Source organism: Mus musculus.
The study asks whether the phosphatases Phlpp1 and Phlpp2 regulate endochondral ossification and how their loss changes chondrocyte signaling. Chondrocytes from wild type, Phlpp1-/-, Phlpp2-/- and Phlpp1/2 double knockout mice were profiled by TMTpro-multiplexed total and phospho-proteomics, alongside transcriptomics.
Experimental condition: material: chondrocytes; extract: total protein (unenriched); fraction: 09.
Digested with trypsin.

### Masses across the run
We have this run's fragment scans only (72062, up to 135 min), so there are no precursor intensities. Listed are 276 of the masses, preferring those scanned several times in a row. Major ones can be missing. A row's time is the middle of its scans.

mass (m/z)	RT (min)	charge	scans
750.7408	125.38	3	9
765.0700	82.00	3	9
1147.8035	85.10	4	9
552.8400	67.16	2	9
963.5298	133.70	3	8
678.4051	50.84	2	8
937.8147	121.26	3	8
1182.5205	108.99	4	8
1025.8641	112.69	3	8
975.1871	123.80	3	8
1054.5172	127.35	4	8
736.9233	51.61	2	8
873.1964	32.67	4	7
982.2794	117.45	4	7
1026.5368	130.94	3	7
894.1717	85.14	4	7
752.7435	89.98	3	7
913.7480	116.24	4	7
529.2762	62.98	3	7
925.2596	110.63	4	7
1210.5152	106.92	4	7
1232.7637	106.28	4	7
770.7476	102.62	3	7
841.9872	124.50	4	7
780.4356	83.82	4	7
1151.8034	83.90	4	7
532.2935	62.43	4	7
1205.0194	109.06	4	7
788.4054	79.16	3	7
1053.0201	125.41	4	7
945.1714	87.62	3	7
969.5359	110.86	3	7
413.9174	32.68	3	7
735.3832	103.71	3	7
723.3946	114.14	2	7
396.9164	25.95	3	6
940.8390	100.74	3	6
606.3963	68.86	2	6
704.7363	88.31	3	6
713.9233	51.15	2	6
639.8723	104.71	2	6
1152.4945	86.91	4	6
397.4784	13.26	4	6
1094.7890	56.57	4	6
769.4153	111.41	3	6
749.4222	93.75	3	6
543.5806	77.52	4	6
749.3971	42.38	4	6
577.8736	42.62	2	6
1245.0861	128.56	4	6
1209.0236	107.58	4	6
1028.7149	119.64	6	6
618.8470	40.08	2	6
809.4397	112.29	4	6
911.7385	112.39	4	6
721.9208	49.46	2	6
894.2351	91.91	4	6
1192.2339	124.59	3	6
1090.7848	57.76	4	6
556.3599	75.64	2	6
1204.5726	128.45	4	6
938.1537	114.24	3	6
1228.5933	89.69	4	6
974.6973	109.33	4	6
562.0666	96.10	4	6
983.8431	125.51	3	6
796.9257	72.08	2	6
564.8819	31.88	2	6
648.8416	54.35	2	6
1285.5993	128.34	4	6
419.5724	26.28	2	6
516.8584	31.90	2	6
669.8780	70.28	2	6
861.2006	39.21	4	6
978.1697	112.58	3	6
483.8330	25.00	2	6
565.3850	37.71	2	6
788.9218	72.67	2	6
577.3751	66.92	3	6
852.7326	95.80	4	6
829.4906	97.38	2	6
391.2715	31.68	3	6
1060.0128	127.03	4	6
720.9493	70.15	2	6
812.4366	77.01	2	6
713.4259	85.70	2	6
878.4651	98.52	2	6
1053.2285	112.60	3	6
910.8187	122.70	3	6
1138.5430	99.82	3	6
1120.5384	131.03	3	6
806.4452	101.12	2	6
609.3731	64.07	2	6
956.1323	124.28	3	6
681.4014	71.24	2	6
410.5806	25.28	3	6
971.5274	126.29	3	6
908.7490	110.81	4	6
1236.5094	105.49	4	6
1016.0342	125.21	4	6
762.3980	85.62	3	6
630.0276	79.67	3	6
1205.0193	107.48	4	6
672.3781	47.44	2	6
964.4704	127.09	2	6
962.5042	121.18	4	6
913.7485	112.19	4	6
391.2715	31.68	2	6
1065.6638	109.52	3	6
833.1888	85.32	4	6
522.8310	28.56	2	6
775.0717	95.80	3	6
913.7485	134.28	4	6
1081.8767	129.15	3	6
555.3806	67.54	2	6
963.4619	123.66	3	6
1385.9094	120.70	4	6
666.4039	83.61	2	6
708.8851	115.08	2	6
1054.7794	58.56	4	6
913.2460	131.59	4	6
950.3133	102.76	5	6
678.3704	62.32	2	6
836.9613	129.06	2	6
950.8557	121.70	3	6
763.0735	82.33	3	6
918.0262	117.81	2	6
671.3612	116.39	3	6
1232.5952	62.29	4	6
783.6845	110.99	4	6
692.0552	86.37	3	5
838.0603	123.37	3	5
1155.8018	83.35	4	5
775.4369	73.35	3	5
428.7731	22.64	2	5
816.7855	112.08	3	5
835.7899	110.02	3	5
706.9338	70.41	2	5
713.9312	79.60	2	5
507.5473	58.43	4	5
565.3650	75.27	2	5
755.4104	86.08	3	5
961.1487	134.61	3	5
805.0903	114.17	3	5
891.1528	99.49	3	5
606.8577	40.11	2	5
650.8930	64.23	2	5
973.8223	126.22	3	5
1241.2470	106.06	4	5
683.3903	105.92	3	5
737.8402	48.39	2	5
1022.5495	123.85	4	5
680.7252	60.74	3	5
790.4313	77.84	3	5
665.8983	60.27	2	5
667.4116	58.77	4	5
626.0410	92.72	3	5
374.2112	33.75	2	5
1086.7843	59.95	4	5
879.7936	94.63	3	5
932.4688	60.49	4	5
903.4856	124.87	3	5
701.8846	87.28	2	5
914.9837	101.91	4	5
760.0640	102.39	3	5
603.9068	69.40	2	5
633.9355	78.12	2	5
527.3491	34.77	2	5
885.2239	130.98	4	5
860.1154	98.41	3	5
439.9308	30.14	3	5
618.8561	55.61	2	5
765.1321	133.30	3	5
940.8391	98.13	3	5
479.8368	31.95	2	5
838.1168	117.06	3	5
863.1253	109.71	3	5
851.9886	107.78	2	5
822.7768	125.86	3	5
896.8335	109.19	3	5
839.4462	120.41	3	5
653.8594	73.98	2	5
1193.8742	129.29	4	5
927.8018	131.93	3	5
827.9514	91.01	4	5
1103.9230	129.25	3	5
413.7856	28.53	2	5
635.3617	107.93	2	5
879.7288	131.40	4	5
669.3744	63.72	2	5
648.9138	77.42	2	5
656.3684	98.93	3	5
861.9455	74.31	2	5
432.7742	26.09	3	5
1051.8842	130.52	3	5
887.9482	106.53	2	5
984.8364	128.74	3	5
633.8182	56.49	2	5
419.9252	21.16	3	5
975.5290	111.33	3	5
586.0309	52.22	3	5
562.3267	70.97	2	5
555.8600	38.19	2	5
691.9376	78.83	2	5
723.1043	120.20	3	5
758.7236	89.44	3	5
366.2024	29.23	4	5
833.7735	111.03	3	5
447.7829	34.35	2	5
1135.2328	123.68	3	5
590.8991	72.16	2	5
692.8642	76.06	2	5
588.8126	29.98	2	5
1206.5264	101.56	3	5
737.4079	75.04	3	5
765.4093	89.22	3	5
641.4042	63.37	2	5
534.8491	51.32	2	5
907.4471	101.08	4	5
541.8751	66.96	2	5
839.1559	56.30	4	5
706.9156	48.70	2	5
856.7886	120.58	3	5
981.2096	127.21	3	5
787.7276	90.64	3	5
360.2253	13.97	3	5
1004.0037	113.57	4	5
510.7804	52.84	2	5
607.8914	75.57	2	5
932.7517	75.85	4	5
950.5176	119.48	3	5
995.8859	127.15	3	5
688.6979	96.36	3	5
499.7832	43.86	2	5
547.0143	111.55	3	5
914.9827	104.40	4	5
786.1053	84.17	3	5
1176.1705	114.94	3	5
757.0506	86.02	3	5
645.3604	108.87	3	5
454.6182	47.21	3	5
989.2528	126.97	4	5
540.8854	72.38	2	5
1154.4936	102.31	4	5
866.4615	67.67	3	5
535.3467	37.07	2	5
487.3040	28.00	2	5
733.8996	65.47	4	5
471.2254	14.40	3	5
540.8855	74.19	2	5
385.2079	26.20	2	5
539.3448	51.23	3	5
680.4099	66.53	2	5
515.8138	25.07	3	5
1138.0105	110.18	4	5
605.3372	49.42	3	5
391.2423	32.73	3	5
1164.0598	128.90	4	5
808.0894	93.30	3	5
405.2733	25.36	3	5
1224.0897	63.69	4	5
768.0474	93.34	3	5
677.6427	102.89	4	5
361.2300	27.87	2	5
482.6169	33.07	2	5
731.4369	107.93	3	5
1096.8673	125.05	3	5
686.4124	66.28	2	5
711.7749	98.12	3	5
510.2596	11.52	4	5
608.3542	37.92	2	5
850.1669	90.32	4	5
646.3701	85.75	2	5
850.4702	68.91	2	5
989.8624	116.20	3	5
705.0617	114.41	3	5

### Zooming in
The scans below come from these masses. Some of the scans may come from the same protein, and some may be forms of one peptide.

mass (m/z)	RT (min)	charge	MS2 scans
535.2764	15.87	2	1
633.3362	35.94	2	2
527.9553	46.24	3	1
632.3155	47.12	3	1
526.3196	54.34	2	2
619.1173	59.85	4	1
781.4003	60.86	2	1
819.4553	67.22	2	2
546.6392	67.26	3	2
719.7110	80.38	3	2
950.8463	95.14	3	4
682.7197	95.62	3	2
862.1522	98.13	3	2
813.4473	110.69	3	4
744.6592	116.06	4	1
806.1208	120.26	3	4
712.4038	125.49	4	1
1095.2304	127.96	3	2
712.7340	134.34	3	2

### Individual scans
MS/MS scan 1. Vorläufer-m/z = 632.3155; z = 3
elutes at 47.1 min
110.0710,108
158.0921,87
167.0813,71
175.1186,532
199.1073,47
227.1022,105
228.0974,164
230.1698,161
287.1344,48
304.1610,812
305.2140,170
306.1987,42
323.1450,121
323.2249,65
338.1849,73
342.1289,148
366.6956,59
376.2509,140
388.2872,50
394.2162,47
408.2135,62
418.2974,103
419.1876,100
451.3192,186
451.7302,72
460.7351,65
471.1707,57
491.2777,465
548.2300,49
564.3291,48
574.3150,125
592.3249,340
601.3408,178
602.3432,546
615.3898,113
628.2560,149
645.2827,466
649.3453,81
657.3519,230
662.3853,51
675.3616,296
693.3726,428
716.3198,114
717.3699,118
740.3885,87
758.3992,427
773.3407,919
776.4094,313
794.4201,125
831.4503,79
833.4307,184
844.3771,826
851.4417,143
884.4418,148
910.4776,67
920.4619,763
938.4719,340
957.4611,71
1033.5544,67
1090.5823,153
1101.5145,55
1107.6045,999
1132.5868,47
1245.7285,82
Annotation:
- y1+, 175.1186
- y2+, 304.1610
- y3+, 419.1876
- y4+, 548.2300
- y5+, 645.2827
- y5++, 323.1450
- y6+, 716.3198
- y7+, 773.3407
- y8+, 844.3771
- y9+, 957.4611
- y11+, 1101.5145
- b1+, 376.2509
- b2+, 491.2777
- b3+, 592.3249
- b4+, 693.3726
- b5+, 794.4201
- b6+, 851.4417
- b7+, 938.4719
- y1-NH3+, 158.0921
- y2-NH3+, 287.1344
- y5-NH3+, 628.2560
- b3-H2O+, 574.3150
- b4-H2O+, 675.3616
- b5-H2O+, 776.4094
- b6-H2O+, 833.4307
- b7-H2O+, 920.4619
- b8-H2O+, 1033.5544
- a3+, 564.3291
- a7+, 910.4776
- internal-PE-CO, 199.1073
- internal-PE, 227.1022
- internal-PED, 342.1289
- internal-PEDE, 471.1707
- whole tag, 305.2140
Sequence: [+304.2071]-ADTTTGSIAGAPEDER (0.99)

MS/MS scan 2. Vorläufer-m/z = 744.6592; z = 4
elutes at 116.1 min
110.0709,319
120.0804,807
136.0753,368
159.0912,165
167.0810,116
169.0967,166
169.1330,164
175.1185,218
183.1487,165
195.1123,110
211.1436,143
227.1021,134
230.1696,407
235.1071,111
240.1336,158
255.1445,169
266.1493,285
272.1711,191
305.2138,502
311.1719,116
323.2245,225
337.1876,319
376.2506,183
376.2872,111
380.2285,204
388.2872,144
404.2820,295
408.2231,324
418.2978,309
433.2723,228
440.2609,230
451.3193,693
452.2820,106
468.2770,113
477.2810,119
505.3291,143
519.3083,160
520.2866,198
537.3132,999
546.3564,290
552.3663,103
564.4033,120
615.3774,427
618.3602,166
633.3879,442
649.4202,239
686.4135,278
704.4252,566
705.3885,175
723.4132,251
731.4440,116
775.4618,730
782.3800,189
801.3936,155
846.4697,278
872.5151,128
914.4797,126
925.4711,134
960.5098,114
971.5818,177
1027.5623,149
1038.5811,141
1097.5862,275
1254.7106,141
Annotation:
- y1+, 175.1185
- y2+, 272.1711
- y4+, 440.2609
- y5+, 537.3132
- y7+, 723.4132
- y9+, 925.4711
- b1+, 376.2506
- b2+, 433.2723
- b3+, 546.3564
- b4+, 633.3879
- b5+, 704.4252
- b6+, 775.4618
- b7+, 872.5151
- b8+, 971.5818
- y2-NH3+, 255.1445
- y5-NH3+, 520.2866
- b4-H2O+, 615.3774
- b5-H2O+, 686.4135
- internal-AP, 169.0967
- internal-PL-CO, 183.1487
- internal-PP, 195.1123
- internal-PL, 211.1436
- internal-FS, 235.1071
- internal-AAP, 240.1336
- internal-PPA, 266.1493
- internal-PAAA, 311.1719
- internal-PPAA, 337.1876
- internal-PPAAA, 408.2231
- imm. F, 120.0804
- whole tag, 305.2138
Sequence: [+304.2071]-AGLSAAPVPPAAAPLLDFSSDSVPPAPR (0.99)

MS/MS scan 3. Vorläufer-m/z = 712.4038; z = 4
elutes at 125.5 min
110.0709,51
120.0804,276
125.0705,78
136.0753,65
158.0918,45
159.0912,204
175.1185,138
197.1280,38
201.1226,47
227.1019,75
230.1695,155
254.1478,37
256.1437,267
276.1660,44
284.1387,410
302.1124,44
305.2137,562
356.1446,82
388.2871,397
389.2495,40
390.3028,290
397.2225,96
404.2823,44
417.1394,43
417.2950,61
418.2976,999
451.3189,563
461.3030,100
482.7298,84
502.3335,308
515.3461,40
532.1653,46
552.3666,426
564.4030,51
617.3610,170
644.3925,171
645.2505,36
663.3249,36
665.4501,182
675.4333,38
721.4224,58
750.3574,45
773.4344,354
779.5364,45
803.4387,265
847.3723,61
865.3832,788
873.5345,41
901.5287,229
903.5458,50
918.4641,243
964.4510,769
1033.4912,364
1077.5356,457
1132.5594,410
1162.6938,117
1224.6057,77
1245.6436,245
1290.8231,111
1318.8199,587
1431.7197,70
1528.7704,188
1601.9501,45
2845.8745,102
Annotation:
- y1+, 175.1185
- y2+, 276.1660
- y3+, 389.2495
- y4+, 502.3335
- y5+, 617.3610
- y6+, 803.4387
- y7+, 918.4641
- y8+, 1033.4912
- y9+, 1132.5594
- y10+, 1245.6436
- y11+, 1431.7197
- y12+, 1528.7704
- b1+, 418.2976
- b2+, 515.3461
- b3+, 644.3925
- b4+, 773.4344
- b6+, 1318.8199
- b8+, 1601.9501
- y1-NH3+, 158.0918
- a1+, 390.3028
- a6+, 1290.8231
- internal-PE, 227.1019
- internal-PW-CO, 256.1437
- internal-PW, 284.1387
- internal-DW, 302.1124
- internal-PEE, 356.1446
- internal-PWL, 397.2225
- internal-DDW, 417.1394
- internal-DDWD, 532.1653
- internal-ELK[+304.2071], 675.4333
- internal-PEELK[+304.2071], 901.5287
- imm. W, 159.0912
- whole tag, 305.2137
Sequence: [+304.2071]-IPEELK[+304.2071]PWLVDDWDLITR (0.99)

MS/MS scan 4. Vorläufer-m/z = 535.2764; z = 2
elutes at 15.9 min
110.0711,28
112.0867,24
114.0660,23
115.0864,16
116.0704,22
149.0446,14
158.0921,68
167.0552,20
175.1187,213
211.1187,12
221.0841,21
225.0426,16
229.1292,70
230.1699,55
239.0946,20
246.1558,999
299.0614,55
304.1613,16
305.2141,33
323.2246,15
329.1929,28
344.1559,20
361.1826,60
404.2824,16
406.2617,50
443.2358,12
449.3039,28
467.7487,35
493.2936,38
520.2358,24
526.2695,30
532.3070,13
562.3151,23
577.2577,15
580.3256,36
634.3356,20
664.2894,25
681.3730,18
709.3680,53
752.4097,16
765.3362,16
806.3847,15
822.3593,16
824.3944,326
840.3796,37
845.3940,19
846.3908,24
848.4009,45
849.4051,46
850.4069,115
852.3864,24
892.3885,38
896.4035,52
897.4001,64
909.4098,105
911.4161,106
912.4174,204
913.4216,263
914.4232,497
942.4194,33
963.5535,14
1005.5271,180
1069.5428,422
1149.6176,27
Annotation:
- y1+, 175.1187
- y2+, 246.1558
- y3+, 361.1826
- y5+, 577.2577
- y6+, 664.2894
- b1+, 406.2617
- b2+, 493.2936
- b3+, 580.3256
- b4+, 709.3680
- b5+, 824.3944
- y1-NH3+, 158.0921
- y2-NH3+, 229.1292
- y3-NH3+, 344.1559
- b3-H2O+, 562.3151
- b5-H2O+, 806.3847
- a4+, 681.3730
- parent-H2O++, 526.2695
- parent+, 1069.5428
- imm. R-NH3, 112.0867
- whole tag, 305.2141
Sequence: [+304.2071]-TSSEDAR (0.99)

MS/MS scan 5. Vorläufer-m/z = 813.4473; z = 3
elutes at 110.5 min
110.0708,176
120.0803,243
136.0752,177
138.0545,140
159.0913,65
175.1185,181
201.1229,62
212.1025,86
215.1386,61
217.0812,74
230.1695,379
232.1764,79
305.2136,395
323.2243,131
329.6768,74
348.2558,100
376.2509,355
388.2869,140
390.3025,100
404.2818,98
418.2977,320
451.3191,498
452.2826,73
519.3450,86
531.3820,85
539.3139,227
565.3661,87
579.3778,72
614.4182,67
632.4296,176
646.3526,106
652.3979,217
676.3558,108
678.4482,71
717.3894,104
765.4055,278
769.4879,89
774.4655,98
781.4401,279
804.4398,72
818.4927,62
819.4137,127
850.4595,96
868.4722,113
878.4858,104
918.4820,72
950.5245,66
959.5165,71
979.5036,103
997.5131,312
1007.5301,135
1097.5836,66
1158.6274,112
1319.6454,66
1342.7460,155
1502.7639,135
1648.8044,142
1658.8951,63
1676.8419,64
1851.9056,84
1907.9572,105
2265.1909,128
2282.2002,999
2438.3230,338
Annotation:
- y1+, 451.3191
- y2+, 579.3778
- y3+, 678.4482
- y7+, 1158.6274
- y9+, 1342.7460
- b1+, 376.2509
- b2+, 539.3139
- b3+, 652.3979
- b4+, 781.4401
- b5+, 868.4722
- b6+, 997.5131
- b5-H2O+, 850.4595
- b6-H2O+, 979.5036
- a1+, 348.2558
- parent+, 2438.3230
- imm. Y, 136.0752
- whole tag, 305.2136
Sequence: [+304.2071]-AYLESEVAISEELVQK[+304.2071] plus a sodium ion in place of a proton (+21.982 Da), site not determined (0.90)

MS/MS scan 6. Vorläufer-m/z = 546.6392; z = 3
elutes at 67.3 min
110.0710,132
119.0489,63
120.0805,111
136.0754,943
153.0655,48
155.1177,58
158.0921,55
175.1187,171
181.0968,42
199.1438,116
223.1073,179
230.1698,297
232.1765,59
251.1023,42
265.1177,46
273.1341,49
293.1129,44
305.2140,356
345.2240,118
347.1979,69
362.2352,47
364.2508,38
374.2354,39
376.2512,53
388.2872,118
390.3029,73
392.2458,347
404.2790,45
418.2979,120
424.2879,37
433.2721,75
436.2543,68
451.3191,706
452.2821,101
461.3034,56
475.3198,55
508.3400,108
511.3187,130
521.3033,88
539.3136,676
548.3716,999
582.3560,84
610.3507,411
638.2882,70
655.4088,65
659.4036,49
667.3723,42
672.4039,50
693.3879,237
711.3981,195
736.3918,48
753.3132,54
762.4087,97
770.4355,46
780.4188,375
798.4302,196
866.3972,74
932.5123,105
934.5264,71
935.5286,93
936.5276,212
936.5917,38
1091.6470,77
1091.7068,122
Annotation:
- y1+, 451.3191
- y2+, 548.3716
- b1+, 392.2458
- b2+, 539.3136
- b3+, 610.3507
- b4+, 711.3981
- b5+, 798.4302
- y3-H2O+, 659.4036
- b2-H2O+, 521.3033
- b4-H2O+, 693.3879
- b5-H2O+, 780.4188
- a1+, 364.2508
- a2+, 511.3187
- a3+, 582.3560
- a5+, 770.4355
- internal-SY-CO, 223.1073
- internal-SY, 251.1023
- internal-YE-CO, 265.1177
- internal-YE, 293.1129
- imm. F, 120.0805
- imm. Y, 136.0754
- whole tag, 305.2140
Sequence: [+304.2071]-SFATSYEPK[+304.2071] (0.99)

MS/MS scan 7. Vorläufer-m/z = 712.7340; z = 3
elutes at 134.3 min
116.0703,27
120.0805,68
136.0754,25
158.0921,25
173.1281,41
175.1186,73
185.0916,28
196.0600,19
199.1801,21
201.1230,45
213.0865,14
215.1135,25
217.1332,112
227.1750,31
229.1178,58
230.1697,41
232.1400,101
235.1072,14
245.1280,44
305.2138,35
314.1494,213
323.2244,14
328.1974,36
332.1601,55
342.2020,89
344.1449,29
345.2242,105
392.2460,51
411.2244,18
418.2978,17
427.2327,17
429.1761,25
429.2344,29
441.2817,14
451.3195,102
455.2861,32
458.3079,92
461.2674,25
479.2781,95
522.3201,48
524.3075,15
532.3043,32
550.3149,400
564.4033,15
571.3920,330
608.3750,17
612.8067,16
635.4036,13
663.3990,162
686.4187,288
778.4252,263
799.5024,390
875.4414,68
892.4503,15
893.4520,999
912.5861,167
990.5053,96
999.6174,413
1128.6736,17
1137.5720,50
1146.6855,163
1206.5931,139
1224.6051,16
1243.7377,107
Annotation:
- y1+, 175.1186
- y2+, 232.1400
- y3+, 345.2242
- y4+, 458.3079
- y5+, 571.3920
- y6+, 686.4187
- y7+, 799.5024
- y8+, 912.5861
- y9+, 999.6174
- y10+, 1146.6855
- y11+, 1243.7377
- b1+, 392.2460
- b2+, 479.2781
- b3+, 550.3149
- b4+, 663.3990
- b5+, 778.4252
- b6+, 893.4520
- b7+, 990.5053
- b8+, 1137.5720
- b9+, 1224.6051
- y1-NH3+, 158.0921
- y2-NH3+, 215.1135
- y3-NH3+, 328.1974
- y4-NH3+, 441.2817
- y10-H2O+, 1128.6736
- b2-H2O+, 461.2674
- b3-H2O+, 532.3043
- b6-H2O+, 875.4414
- b9-H2O+, 1206.5931
- a3+, 522.3201
- a4+, 635.4036
- internal-SI-CO, 173.1281
- internal-DP-CO, 185.0916
- internal-IL-CO, 199.1801
- internal-SI, 201.1230
- internal-DP, 213.0865
- internal-PF-CO, 217.1332
- internal-IL, 227.1750
- internal-LD, 229.1178
- internal-FS, 235.1072
- internal-PF, 245.1280
- internal-PFS-H2O, 314.1494
- internal-PFS, 332.1601
- internal-ILD, 342.2020
- internal-LDD, 344.1449
- internal-SILD, 429.2344
- internal-ILDL, 455.2861
- imm. F, 120.0805
- whole tag, 305.2138
Sequence: [+304.2071]-SSALDDPFSILDLLLGR (0.99)

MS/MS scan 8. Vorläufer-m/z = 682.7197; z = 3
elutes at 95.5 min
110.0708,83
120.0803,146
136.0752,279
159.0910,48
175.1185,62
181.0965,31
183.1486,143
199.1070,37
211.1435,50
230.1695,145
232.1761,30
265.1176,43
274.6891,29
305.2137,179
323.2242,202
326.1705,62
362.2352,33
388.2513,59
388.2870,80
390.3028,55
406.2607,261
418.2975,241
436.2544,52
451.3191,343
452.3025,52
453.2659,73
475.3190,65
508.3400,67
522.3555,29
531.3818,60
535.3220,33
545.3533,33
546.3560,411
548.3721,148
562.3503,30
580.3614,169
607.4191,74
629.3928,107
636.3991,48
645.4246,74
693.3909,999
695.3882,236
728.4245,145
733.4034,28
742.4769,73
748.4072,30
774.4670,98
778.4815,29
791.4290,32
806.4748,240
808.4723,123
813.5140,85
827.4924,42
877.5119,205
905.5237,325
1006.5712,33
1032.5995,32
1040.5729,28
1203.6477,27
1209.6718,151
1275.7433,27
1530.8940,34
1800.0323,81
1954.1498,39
Annotation:
- y1+, 451.3191
- y2+, 580.3614
- y3+, 695.3882
- y4+, 808.4723
- y5+, 905.5237
- y5++, 453.2659
- y6+, 1006.5712
- b1+, 418.2975
- b2+, 475.3190
- b3+, 546.3560
- b4+, 693.3909
- b5+, 806.4748
- b6+, 877.5119
- b7+, 1040.5729
- y2-H2O+, 562.3503
- b4-CH4SO+, 629.3928
- b5-CH4SO+, 742.4769
- b6-CH4SO+, 813.5140
- a1+, 390.3028
- a5+, 778.4815
- internal-TP-H2O, 181.0965
- internal-PL-CO, 183.1486
- internal-TP, 199.1070
- internal-PL, 211.1435
- internal-YT, 265.1176
- internal-PLD, 326.1705
- imm. Y, 136.0752
- whole tag, 305.2137
Sequence: [+304.2071]-IGAM[+15.9949]LAYTPLDEK[+304.2071] (0.99)

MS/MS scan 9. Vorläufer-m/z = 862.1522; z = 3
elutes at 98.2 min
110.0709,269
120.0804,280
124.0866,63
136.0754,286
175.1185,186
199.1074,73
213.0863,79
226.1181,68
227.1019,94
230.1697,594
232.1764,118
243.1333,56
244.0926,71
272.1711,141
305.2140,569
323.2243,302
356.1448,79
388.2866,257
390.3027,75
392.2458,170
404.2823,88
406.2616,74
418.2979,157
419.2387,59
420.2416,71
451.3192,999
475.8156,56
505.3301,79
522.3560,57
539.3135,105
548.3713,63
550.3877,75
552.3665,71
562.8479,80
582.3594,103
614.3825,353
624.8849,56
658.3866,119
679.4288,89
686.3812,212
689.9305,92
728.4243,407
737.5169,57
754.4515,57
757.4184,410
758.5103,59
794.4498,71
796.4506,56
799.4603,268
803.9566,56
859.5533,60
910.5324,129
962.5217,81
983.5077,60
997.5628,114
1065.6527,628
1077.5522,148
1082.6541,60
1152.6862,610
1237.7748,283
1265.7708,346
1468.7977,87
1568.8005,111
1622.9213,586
Annotation:
- y1+, 451.3192
- y2+, 614.3825
- y3+, 728.4243
- y4+, 799.4603
- y5+, 962.5217
- y6+, 1077.5522
- b1+, 737.5169
- b3++, 475.8156
- b4+, 1065.6527
- b5+, 1152.6862
- b6+, 1265.7708
- b7++, 689.9305
- b8++, 754.4515
- b9+, 1622.9213
- a6+, 1237.7748
- internal-LE, 243.1333
- imm. Y, 136.0754
- whole tag, 305.2140
Sequence: [+304.2071]-K[+304.2071]NVDSILEDYANYK[+304.2071] (0.99)

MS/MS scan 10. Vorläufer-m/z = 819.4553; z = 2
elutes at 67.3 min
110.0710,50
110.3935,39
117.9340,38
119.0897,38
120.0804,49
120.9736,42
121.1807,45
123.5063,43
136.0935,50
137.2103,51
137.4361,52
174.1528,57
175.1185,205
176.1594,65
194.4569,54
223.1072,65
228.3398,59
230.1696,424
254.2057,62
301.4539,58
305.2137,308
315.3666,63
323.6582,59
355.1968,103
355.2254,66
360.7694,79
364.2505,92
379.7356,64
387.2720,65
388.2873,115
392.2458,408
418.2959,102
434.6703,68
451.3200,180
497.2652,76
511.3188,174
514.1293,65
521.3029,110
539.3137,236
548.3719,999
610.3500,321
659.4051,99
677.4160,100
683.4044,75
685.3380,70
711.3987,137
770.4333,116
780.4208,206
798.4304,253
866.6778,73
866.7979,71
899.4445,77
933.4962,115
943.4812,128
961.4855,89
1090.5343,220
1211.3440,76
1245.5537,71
The same neutral mass as scan 6, at another charge and at about the same time. The peaks in common include scan 6's b1+, b2+, b3+, b4+, b5+, y1+ and y2+.
Annotation:
- y1+, 451.3200
- y2+, 548.3719
- y3+, 677.4160
- b1+, 392.2458
- b2+, 539.3137
- b3+, 610.3500
- b4+, 711.3987
- b5+, 798.4304
- b6+, 961.4855
- b7+, 1090.5343
- y3-H2O+, 659.4051
- b2-H2O+, 521.3029
- b5-H2O+, 780.4208
- b6-H2O+, 943.4812
- a1+, 364.2505
- a2+, 511.3188
- a4+, 683.4044
- a5+, 770.4333
- a6+, 933.4962
- imm. F, 120.0804
- whole tag, 305.2137
Sequence: [+304.2071]-SFATSYEPK[+304.2071] (0.99)

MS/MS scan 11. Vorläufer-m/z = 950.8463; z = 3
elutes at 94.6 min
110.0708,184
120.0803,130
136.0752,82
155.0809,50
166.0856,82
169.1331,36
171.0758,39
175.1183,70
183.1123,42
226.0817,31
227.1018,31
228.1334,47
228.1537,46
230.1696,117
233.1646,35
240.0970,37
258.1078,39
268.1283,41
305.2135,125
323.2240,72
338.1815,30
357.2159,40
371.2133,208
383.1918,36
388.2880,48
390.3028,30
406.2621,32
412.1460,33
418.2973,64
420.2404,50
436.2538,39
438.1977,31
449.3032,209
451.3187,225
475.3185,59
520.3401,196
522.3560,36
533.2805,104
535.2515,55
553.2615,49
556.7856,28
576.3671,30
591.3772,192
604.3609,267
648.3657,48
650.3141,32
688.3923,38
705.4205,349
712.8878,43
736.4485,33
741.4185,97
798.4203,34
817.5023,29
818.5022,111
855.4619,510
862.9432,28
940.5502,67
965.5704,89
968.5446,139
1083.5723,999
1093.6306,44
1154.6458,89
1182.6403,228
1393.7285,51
Annotation: -
Sequence: none found

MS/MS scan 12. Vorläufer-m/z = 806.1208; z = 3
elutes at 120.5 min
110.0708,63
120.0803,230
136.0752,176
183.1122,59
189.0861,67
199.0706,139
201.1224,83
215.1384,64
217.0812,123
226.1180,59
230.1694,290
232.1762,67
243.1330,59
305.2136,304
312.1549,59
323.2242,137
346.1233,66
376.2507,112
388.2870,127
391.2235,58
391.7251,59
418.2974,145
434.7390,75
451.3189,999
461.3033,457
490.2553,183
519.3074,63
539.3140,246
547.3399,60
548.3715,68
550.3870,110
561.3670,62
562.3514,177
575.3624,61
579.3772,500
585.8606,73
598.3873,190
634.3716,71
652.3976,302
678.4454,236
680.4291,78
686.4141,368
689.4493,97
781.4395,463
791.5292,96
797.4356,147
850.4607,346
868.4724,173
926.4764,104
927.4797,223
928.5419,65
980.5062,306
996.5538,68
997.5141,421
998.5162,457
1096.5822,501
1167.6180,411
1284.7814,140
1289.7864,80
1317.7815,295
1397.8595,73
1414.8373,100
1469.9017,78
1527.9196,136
Against scan 5, this peptide measures about 21.98 Da lighter. The peaks in common include scan 5's b2+, b3+, b4+, b5+, b6+, y1+, y2+ and y3+.
Annotation:
- y1+, 451.3189
- y2+, 579.3772
- y3+, 678.4454
- y4+, 791.5292
- b1+, 376.2507
- b2+, 539.3140
- b3+, 652.3976
- b4+, 781.4395
- b5+, 868.4724
- b6+, 997.5141
- b7+, 1096.5822
- b8+, 1167.6180
- y2-H2O+, 561.3670
- y2-NH3+, 562.3514
- b5-H2O+, 850.4607
- internal-IS-H2O, 183.1122
- internal-ES-CO, 189.0861
- internal-ES-H2O, 199.0706
- internal-IS, 201.1224
- internal-LE-CO, 215.1384
- internal-ES, 217.0812
- internal-LE, 243.1330
- internal-ESE, 346.1233
- imm. Y, 136.0752
- whole tag, 305.2136
- b6+ 13C, 998.5162
Sequence: [+304.2071]-AYLESEVAISEELVQK[+304.2071] (0.99)

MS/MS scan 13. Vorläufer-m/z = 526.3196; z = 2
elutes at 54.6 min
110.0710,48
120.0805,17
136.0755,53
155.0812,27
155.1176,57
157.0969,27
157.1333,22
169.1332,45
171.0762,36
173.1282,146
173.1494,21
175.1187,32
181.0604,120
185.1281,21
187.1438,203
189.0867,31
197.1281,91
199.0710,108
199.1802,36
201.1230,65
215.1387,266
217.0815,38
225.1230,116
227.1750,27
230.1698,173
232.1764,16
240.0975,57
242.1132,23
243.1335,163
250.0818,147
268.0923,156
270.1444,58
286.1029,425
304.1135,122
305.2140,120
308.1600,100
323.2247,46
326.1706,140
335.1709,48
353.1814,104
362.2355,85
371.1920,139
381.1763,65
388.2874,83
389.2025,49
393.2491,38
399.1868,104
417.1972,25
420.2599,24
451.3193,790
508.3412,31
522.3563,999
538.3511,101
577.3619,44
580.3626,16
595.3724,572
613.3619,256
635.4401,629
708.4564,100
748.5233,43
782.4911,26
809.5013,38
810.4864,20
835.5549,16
Annotation:
- y1+, 451.3193
- y2+, 522.3563
- y3+, 635.4401
- y4+, 748.5233
- y5+, 835.5549
- b2+, 217.0815
- b3+, 304.1135
- b4+, 417.1972
- b2-H2O+, 199.0710
- b3-H2O+, 286.1029
- b4-H2O+, 399.1868
- a2+, 189.0867
- a4+, 389.2025
- internal-LA-CO, 157.1333
- internal-SI-CO, 173.1282
- internal-LA, 185.1281
- internal-IL-CO, 199.1802
- internal-SI, 201.1230
- internal-IL, 227.1750
- whole tag, 305.2140
Sequence: ESSILAK[+304.2071] (0.98)

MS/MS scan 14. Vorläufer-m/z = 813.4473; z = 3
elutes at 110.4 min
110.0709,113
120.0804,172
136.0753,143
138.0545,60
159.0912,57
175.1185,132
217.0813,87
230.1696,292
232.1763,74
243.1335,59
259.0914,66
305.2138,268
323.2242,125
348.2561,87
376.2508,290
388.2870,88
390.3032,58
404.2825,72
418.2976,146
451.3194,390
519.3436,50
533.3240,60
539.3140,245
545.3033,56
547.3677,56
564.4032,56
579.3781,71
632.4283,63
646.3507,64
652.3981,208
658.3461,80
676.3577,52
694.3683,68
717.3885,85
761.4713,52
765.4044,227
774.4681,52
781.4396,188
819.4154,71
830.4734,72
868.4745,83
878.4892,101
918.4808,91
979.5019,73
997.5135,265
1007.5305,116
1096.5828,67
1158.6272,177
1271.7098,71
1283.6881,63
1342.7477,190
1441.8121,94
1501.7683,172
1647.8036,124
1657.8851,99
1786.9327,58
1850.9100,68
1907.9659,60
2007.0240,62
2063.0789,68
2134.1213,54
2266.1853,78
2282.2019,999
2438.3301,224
Same precursor as scan 5 and at about the same time. A modification may sit on another residue here, which would move the fragments between the two sites. Shared peaks include scan 5's b3+, b4+, b5+, b6+, y1+, y2+, y7+ and y9+.
Annotation:
- y1+, 451.3194
- y2+, 579.3781
- y7+, 1158.6272
- y8+, 1271.7098
- y9+, 1342.7477
- y10+, 1441.8121
- y12+, 1657.8851
- y13+, 1786.9327
- y15+, 2063.0789
- b1+, 376.2508
- b2+, 539.3140
- b3+, 652.3981
- b4+, 781.4396
- b5+, 868.4745
- b6+, 997.5135
- b7+, 1096.5828
- b12+, 1647.8036
- b6-H2O+, 979.5019
- a1+, 348.2561
- parent+, 2438.3301
- imm. Y, 136.0753
- whole tag, 305.2138
Sequence: [+304.2071]-AYLESEVAISEELVQK[+304.2071] and a sodium ion in place of a proton (+21.982 Da), position not fixed by the fragments (0.90)

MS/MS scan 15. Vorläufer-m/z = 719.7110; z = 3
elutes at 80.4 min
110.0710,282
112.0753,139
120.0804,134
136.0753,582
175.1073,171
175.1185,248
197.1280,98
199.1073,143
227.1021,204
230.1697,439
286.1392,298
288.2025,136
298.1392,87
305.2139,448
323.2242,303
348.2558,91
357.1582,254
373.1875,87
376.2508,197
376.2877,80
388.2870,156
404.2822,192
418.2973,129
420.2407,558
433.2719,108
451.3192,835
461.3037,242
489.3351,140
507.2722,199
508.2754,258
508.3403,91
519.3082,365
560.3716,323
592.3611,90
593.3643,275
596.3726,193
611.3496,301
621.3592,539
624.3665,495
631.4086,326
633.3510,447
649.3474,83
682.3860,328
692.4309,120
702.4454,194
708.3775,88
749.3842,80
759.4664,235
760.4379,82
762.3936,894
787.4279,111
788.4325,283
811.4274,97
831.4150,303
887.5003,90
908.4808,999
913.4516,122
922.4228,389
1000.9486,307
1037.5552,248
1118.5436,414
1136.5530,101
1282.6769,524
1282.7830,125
Annotation:
- y1+, 451.3192
- y2+, 611.3496
- y3+, 682.3860
- y4+, 811.4274
- y5+, 908.4808
- b1+, 420.2407
- b2+, 519.3082
- b3+, 633.3510
- b4+, 762.3936
- b5+, 922.4228
- b7+, 1136.5530
- b7-H2O+, 1118.5436
- internal-PEA, 298.1392
- whole tag, 305.2139
Sequence: [+304.2071]-DVNEC[+57.0215]LTIPEAC[+57.0215]K[+304.2071] (0.99)

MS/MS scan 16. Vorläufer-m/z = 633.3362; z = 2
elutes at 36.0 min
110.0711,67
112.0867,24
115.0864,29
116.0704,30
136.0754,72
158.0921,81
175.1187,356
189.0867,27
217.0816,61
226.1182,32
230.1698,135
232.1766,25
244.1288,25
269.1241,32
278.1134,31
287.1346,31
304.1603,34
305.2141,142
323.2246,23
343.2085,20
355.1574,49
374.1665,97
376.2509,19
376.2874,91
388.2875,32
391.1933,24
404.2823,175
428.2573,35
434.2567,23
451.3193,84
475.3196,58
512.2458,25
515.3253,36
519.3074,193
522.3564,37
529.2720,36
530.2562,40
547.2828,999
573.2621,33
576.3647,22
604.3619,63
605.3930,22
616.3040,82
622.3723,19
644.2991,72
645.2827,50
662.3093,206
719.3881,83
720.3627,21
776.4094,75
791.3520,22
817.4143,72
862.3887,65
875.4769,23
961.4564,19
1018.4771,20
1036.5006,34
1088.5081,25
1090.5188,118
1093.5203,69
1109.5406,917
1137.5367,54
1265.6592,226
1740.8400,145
Annotation:
- y1+, 175.1187
- y2+, 304.1603
- y3+, 391.1933
- y5+, 547.2828
- y6+, 662.3093
- y7+, 791.3520
- y8+, 862.3887
- b1+, 404.2823
- b2+, 475.3196
- b3+, 604.3619
- b4+, 719.3881
- b5+, 776.4094
- b6+, 875.4769
- y1-NH3+, 158.0921
- y2-NH3+, 287.1346
- y3-NH3+, 374.1665
- y5-H2O+, 529.2720
- y5-NH3+, 530.2562
- y6-H2O+, 644.2991
- y6-NH3+, 645.2827
- a1+, 376.2874
- a3+, 576.3647
- parent+, 1265.6592
- internal-SE-CO, 189.0867
- internal-SE, 217.0816
- internal-GVS-H2O, 226.1182
- internal-GVS, 244.1288
- imm. R-NH3, 112.0867
- whole tag, 305.2141
Sequence: [+304.2071]-VAEN[+0.9840]GVSER (0.99)

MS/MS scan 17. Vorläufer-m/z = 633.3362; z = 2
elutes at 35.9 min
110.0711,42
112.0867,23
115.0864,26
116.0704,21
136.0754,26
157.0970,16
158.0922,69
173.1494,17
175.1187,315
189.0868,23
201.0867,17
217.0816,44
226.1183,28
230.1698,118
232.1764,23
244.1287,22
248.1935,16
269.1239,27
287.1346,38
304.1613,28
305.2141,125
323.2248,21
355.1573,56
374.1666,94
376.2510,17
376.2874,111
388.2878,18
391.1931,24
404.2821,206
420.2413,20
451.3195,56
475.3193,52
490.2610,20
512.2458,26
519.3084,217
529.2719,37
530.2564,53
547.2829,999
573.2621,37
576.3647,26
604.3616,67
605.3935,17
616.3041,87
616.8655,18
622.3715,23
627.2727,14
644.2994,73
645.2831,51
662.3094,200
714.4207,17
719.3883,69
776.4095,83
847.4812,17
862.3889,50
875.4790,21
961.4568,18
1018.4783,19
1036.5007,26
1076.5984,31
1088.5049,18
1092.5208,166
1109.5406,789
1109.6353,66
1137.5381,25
The same precursor as scan 16 and at about the same time. Recurring here: scan 16's b5+, b6+, y1+, y2+, y3+, y5+, y6+ and y8+.
Annotation:
- y1+, 175.1187
- y2+, 304.1613
- y3+, 391.1931
- y4+, 490.2610
- y5+, 547.2829
- y6+, 662.3094
- y8+, 862.3889
- b1+, 404.2821
- b2+, 475.3193
- b3+, 604.3616
- b4+, 719.3883
- b5+, 776.4095
- b6+, 875.4790
- y1-NH3+, 158.0922
- y2-NH3+, 287.1346
- y3-NH3+, 374.1666
- y5-H2O+, 529.2719
- y5-NH3+, 530.2564
- y6-H2O+, 644.2994
- y6-NH3+, 645.2831
- a1+, 376.2874
- a3+, 576.3647
- a6+, 847.4812
- internal-GV, 157.0970
- internal-SE-CO, 189.0868
- internal-AE, 201.0867
- internal-SE, 217.0816
- internal-GVS-H2O, 226.1183
- internal-GVS, 244.1287
- imm. R-NH3, 112.0867
- whole tag, 305.2141
Sequence: [+304.2071]-VAEN[+0.9840]GVSER (0.99)

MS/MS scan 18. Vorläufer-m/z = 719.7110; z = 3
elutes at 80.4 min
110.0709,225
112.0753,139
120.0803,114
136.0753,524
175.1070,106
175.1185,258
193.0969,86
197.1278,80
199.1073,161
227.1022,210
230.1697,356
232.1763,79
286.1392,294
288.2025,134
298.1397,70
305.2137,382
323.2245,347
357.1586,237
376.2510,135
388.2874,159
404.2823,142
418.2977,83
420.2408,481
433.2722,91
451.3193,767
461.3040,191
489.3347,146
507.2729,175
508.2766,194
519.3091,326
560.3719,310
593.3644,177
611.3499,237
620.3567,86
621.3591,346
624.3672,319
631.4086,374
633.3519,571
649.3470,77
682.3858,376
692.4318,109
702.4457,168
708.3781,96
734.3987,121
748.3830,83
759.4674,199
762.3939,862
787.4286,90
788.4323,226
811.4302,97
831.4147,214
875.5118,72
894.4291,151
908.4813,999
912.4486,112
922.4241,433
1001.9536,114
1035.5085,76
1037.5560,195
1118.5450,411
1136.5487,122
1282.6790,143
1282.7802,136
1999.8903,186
The same precursor as scan 15 and at about the same time. Recurring here: scan 15's b4+, b5+, b7+, y1+, y2+, y3+, y4+ and y5+.
Annotation:
- y1+, 451.3193
- y2+, 611.3499
- y3+, 682.3858
- y4+, 811.4302
- y5+, 908.4813
- b1+, 420.2408
- b2+, 519.3091
- b3+, 633.3519
- b4+, 762.3939
- b5+, 922.4241
- b6+, 1035.5085
- b7+, 1136.5487
- b7-H2O+, 1118.5450
- a4+, 734.3987
- a5+, 894.4291
- internal-PEA, 298.1397
- whole tag, 305.2137
Sequence: [+304.2071]-DVNEC[+57.0215]LTIPEAC[+57.0215]K[+304.2071] (0.99)

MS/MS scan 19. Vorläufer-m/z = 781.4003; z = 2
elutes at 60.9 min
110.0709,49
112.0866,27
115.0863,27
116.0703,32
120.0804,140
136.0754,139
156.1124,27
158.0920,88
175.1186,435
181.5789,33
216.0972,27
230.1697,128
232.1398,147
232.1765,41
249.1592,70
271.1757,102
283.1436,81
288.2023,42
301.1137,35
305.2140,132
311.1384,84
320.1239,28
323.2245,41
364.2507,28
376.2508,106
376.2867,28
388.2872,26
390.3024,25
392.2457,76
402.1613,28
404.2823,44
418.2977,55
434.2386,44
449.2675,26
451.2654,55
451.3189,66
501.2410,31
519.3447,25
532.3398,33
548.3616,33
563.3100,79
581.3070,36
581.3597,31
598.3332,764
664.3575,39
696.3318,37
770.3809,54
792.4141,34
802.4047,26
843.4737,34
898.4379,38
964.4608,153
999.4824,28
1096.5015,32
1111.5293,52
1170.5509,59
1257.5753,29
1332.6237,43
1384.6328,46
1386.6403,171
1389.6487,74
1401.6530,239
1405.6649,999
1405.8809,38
Annotation:
- y1+, 175.1186
- y2+, 288.2023
- y3+, 451.2654
- y4+, 598.3332
- y6+, 770.3809
- y7+, 898.4379
- y8+, 999.4824
- y10+, 1170.5509
- b1+, 392.2457
- b2+, 449.2675
- b3+, 563.3100
- b4+, 664.3575
- b5+, 792.4141
- b7+, 964.4608
- b8+, 1111.5293
- y1-NH3+, 158.0920
- y2-NH3+, 271.1757
- y3-NH3+, 434.2386
- y4-NH3+, 581.3070
- y5-NH3+, 696.3318
- y9-NH3+, 1096.5015
- b9-NH3+, 1257.5753
- a1+, 364.2507
- internal-NT, 216.0972
- internal-FY-CO, 283.1436
- internal-QGD, 301.1137
- internal-FY, 311.1384
- internal-GDF, 320.1239
- internal-TQGD, 402.1613
- imm. R-NH3, 112.0866
- imm. F, 120.0804
- imm. Y, 136.0754
- whole tag, 305.2140
Sequence: [+304.2071]-SGNTQGDFYIR (0.99)

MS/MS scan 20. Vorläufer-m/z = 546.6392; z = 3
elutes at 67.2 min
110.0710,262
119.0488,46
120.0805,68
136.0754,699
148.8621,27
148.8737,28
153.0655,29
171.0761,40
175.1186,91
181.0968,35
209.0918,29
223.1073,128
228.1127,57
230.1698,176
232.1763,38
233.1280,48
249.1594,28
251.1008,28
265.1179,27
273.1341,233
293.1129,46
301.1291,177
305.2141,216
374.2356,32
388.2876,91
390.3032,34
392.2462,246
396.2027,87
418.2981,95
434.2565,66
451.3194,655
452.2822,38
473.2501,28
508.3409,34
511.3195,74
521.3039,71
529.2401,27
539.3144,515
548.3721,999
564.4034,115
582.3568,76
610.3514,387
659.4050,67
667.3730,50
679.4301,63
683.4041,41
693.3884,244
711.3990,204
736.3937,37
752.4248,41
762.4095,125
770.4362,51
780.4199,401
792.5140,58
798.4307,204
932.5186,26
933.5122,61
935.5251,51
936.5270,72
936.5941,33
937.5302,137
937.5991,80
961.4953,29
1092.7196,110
Same precursor as scan 6 and at about the same time. The peaks in common include that scan's b1+, b2+, b3+, b4+, b5+, y1+ and y2+.
Annotation:
- y1+, 451.3194
- y2+, 548.3721
- b1+, 392.2462
- b2+, 539.3144
- b3+, 610.3514
- b4+, 711.3990
- b5+, 798.4307
- b6+, 961.4953
- y3-H2O+, 659.4050
- b2-H2O+, 521.3039
- b4-H2O+, 693.3884
- b5-H2O+, 780.4199
- a2+, 511.3195
- a3+, 582.3568
- a4+, 683.4041
- a5+, 770.4362
- internal-SY-CO, 223.1073
- internal-SY, 251.1008
- internal-YE-CO, 265.1179
- internal-YE, 293.1129
- imm. F, 120.0805
- imm. Y, 136.0754
- whole tag, 305.2141
Sequence: [+304.2071]-SFATSYEPK[+304.2071] (0.99)

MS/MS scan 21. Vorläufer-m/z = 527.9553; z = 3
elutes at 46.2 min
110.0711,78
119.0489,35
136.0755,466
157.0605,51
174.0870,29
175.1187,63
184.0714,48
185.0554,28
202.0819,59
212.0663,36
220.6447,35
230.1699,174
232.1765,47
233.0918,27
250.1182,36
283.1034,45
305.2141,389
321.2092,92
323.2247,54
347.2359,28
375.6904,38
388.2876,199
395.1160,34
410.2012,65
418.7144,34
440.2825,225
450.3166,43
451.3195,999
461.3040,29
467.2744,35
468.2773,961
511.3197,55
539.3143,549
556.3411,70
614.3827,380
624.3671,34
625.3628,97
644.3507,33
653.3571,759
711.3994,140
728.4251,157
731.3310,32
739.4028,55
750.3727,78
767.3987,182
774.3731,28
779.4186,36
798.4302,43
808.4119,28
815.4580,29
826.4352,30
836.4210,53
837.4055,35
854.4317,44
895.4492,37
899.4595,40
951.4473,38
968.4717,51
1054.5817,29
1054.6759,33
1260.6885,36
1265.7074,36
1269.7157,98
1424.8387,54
Annotation:
- y1+, 451.3195
- y2+, 614.3827
- y3+, 728.4251
- y4+, 815.4580
- b1+, 468.2773
- b2+, 539.3143
- b3+, 653.3571
- b4+, 767.3987
- b5+, 854.4317
- b6+, 968.4717
- y3-NH3+, 711.3994
- y4-NH3+, 798.4302
- b4-NH3+, 750.3727
- b5-H2O+, 836.4210
- b5-NH3+, 837.4055
- b6-NH3+, 951.4473
- a1+, 440.2825
- a2+, 511.3197
- a3+, 625.3628
- a4+, 739.4028
- a5+, 826.4352
- internal-NS-CO, 174.0870
- internal-NS-H2O, 184.0714
- internal-NS, 202.0819
- imm. Y, 136.0755
- whole tag, 305.2141
Sequence: [+304.2071]-YANNSNYK[+304.2071] (0.99)

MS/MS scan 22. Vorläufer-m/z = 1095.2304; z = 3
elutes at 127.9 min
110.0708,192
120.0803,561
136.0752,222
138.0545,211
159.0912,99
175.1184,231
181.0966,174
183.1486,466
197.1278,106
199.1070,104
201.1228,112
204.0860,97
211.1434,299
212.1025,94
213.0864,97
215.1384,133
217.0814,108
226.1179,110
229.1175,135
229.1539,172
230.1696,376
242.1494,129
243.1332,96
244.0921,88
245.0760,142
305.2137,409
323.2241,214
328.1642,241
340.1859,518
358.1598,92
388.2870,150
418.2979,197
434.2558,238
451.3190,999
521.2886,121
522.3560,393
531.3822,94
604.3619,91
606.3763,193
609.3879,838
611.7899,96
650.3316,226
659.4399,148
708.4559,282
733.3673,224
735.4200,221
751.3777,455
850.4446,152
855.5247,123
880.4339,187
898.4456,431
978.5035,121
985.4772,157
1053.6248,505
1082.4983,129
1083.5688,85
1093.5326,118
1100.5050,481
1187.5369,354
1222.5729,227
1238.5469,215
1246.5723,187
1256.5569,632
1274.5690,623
Annotation:
- y1+, 451.3190
- y2+, 522.3560
- y3+, 609.3879
- y4+, 708.4559
- y5+, 855.5247
- y7+, 1053.6248
- b1+, 434.2558
- b2+, 521.2886
- b3+, 650.3316
- b4+, 751.3777
- b5+, 898.4456
- b6+, 985.4772
- b7+, 1100.5050
- b8+, 1187.5369
- b9+, 1274.5690
- b4-H2O+, 733.3673
- b5-H2O+, 880.4339
- b7-H2O+, 1082.4983
- b9-H2O+, 1256.5569
- a9+, 1246.5723
- internal-PT-H2O, 181.0966
- internal-PI-CO, 183.1486
- internal-PT, 199.1070
- internal-ID-CO, 201.1228
- internal-PI, 211.1434
- internal-IE-CO, 215.1384
- internal-SE, 217.0814
- internal-ID, 229.1175
- internal-IE, 243.1332
- internal-DE, 245.0760
- internal-PIE, 340.1859
- internal-IDE, 358.1598
- imm. F, 120.0803
- whole tag, 305.2137
Sequence: [+304.2071]-ESETFSDSSPIEIIDEFPTFVSAK[+304.2071] (0.99)

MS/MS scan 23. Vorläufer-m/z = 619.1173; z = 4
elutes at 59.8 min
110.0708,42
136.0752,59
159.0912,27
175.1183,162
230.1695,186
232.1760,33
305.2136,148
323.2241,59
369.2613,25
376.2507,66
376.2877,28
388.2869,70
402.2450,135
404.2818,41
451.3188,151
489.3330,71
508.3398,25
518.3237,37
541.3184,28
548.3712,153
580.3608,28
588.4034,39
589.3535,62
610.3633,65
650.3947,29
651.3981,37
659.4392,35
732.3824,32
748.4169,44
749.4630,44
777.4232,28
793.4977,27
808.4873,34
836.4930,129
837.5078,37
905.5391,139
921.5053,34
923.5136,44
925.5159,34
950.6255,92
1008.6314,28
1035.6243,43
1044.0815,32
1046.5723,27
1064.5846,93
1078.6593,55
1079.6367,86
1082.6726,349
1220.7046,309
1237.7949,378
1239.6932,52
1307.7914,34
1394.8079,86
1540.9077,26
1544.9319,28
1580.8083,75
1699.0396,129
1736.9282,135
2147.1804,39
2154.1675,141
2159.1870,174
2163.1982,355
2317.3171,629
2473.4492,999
Annotation:
- y1+, 175.1183
- y4+, 837.5078
- y6+, 1079.6367
- y10++, 748.4169
- y13+, 1736.9282
- b1++, 369.2613
- b8+, 1394.8079
- parent+, 2473.4492
- whole tag, 305.2136
Sequence: [+304.2071]-K[+304.2071]GPSTVTDLEETK[+304.2071]R (0.90)

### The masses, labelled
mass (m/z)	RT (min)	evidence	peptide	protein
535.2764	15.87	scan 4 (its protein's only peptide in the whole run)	[+304.2071]-TSSEDAR	Cptp (rests on one peptide)
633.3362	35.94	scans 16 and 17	[+304.2071]-VAEN[+0.9840]GVSER	Ehmt1
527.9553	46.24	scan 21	[+304.2071]-YANNSNYK[+304.2071]	Magoh (or a close relative)
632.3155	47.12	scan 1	[+304.2071]-ADTTTGSIAGAPEDER	Ehmt1
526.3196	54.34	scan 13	ESSILAK[+304.2071]	Ap2a2 (or a close relative)
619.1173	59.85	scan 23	[+304.2071]-K[+304.2071]GPSTVTDLEETK[+304.2071]R	Ap2a2
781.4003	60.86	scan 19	[+304.2071]-SGNTQGDFYIR	Efemp2
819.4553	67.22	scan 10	[+304.2071]-SFATSYEPK[+304.2071]	Slc1a5
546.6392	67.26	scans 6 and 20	[+304.2071]-SFATSYEPK[+304.2071]	Slc1a5
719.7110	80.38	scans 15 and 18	[+304.2071]-DVNEC[+57.0215]LTIPEAC[+57.0215]K[+304.2071]	Efemp2
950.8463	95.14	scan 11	no label	-
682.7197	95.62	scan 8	[+304.2071]-IGAM[+15.9949]LAYTPLDEK[+304.2071]	Morf4l1 (or a close relative)
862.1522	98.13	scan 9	[+304.2071]-K[+304.2071]NVDSILEDYANYK[+304.2071]	Morf4l1
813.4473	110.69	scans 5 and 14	[+304.2071]-AYLESEVAISEELVQK[+304.2071] + a sodium ion in place of a proton (+21.982 Da) (site open)	Rtn4
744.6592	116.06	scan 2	[+304.2071]-AGLSAAPVPPAAAPLLDFSSDSVPPAPR	Rtn4
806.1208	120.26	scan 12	[+304.2071]-AYLESEVAISEELVQK[+304.2071]	Rtn4
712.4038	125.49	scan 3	[+304.2071]-IPEELK[+304.2071]PWLVDDWDLITR	Morf4l1
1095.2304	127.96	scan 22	[+304.2071]-ESETFSDSSPIEIIDEFPTFVSAK[+304.2071]	Rtn4
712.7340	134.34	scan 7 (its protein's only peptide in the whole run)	[+304.2071]-SSALDDPFSILDLLLGR	Hax1 (rests on one peptide)

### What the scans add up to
- Scans 1, 16 and 17: 2 peptides of Histone-lysine N-methyltransferase EHMT1 (Ehmt1, Q5DW34). These scans cover residues 92-100 and 667-682 of its 1296 residues.
- Scans 2, 5, 12, 14 and 22: 3 peptides of Reticulon-4 (Rtn4, Q99P72). These scans cover residues 62-89, 831-854 and 1045-1060 of its 1162 residues.
- Scans 3, 8 and 9: 3 peptides of Mortality factor 4-like protein 1 (Morf4l1, P60762). These scans cover residues 199-216, 227-240 and 309-321 of its 362 residues. 1 of the peptides could also come from a close relative.
- Scans 13 and 23: 2 peptides of AP-2 complex subunit alpha-2 (Ap2a2, P17427). These scans cover residues 608-614 and 619-632 of its 938 residues. 1 of the peptides could also come from a close relative.
- Scans 15, 18 and 19: 2 peptides of EGF-containing fibulin-like extracellular matrix protein 2 (Efemp2, Q9WVJ9). These scans cover residues 54-66 and 380-390 of its 443 residues.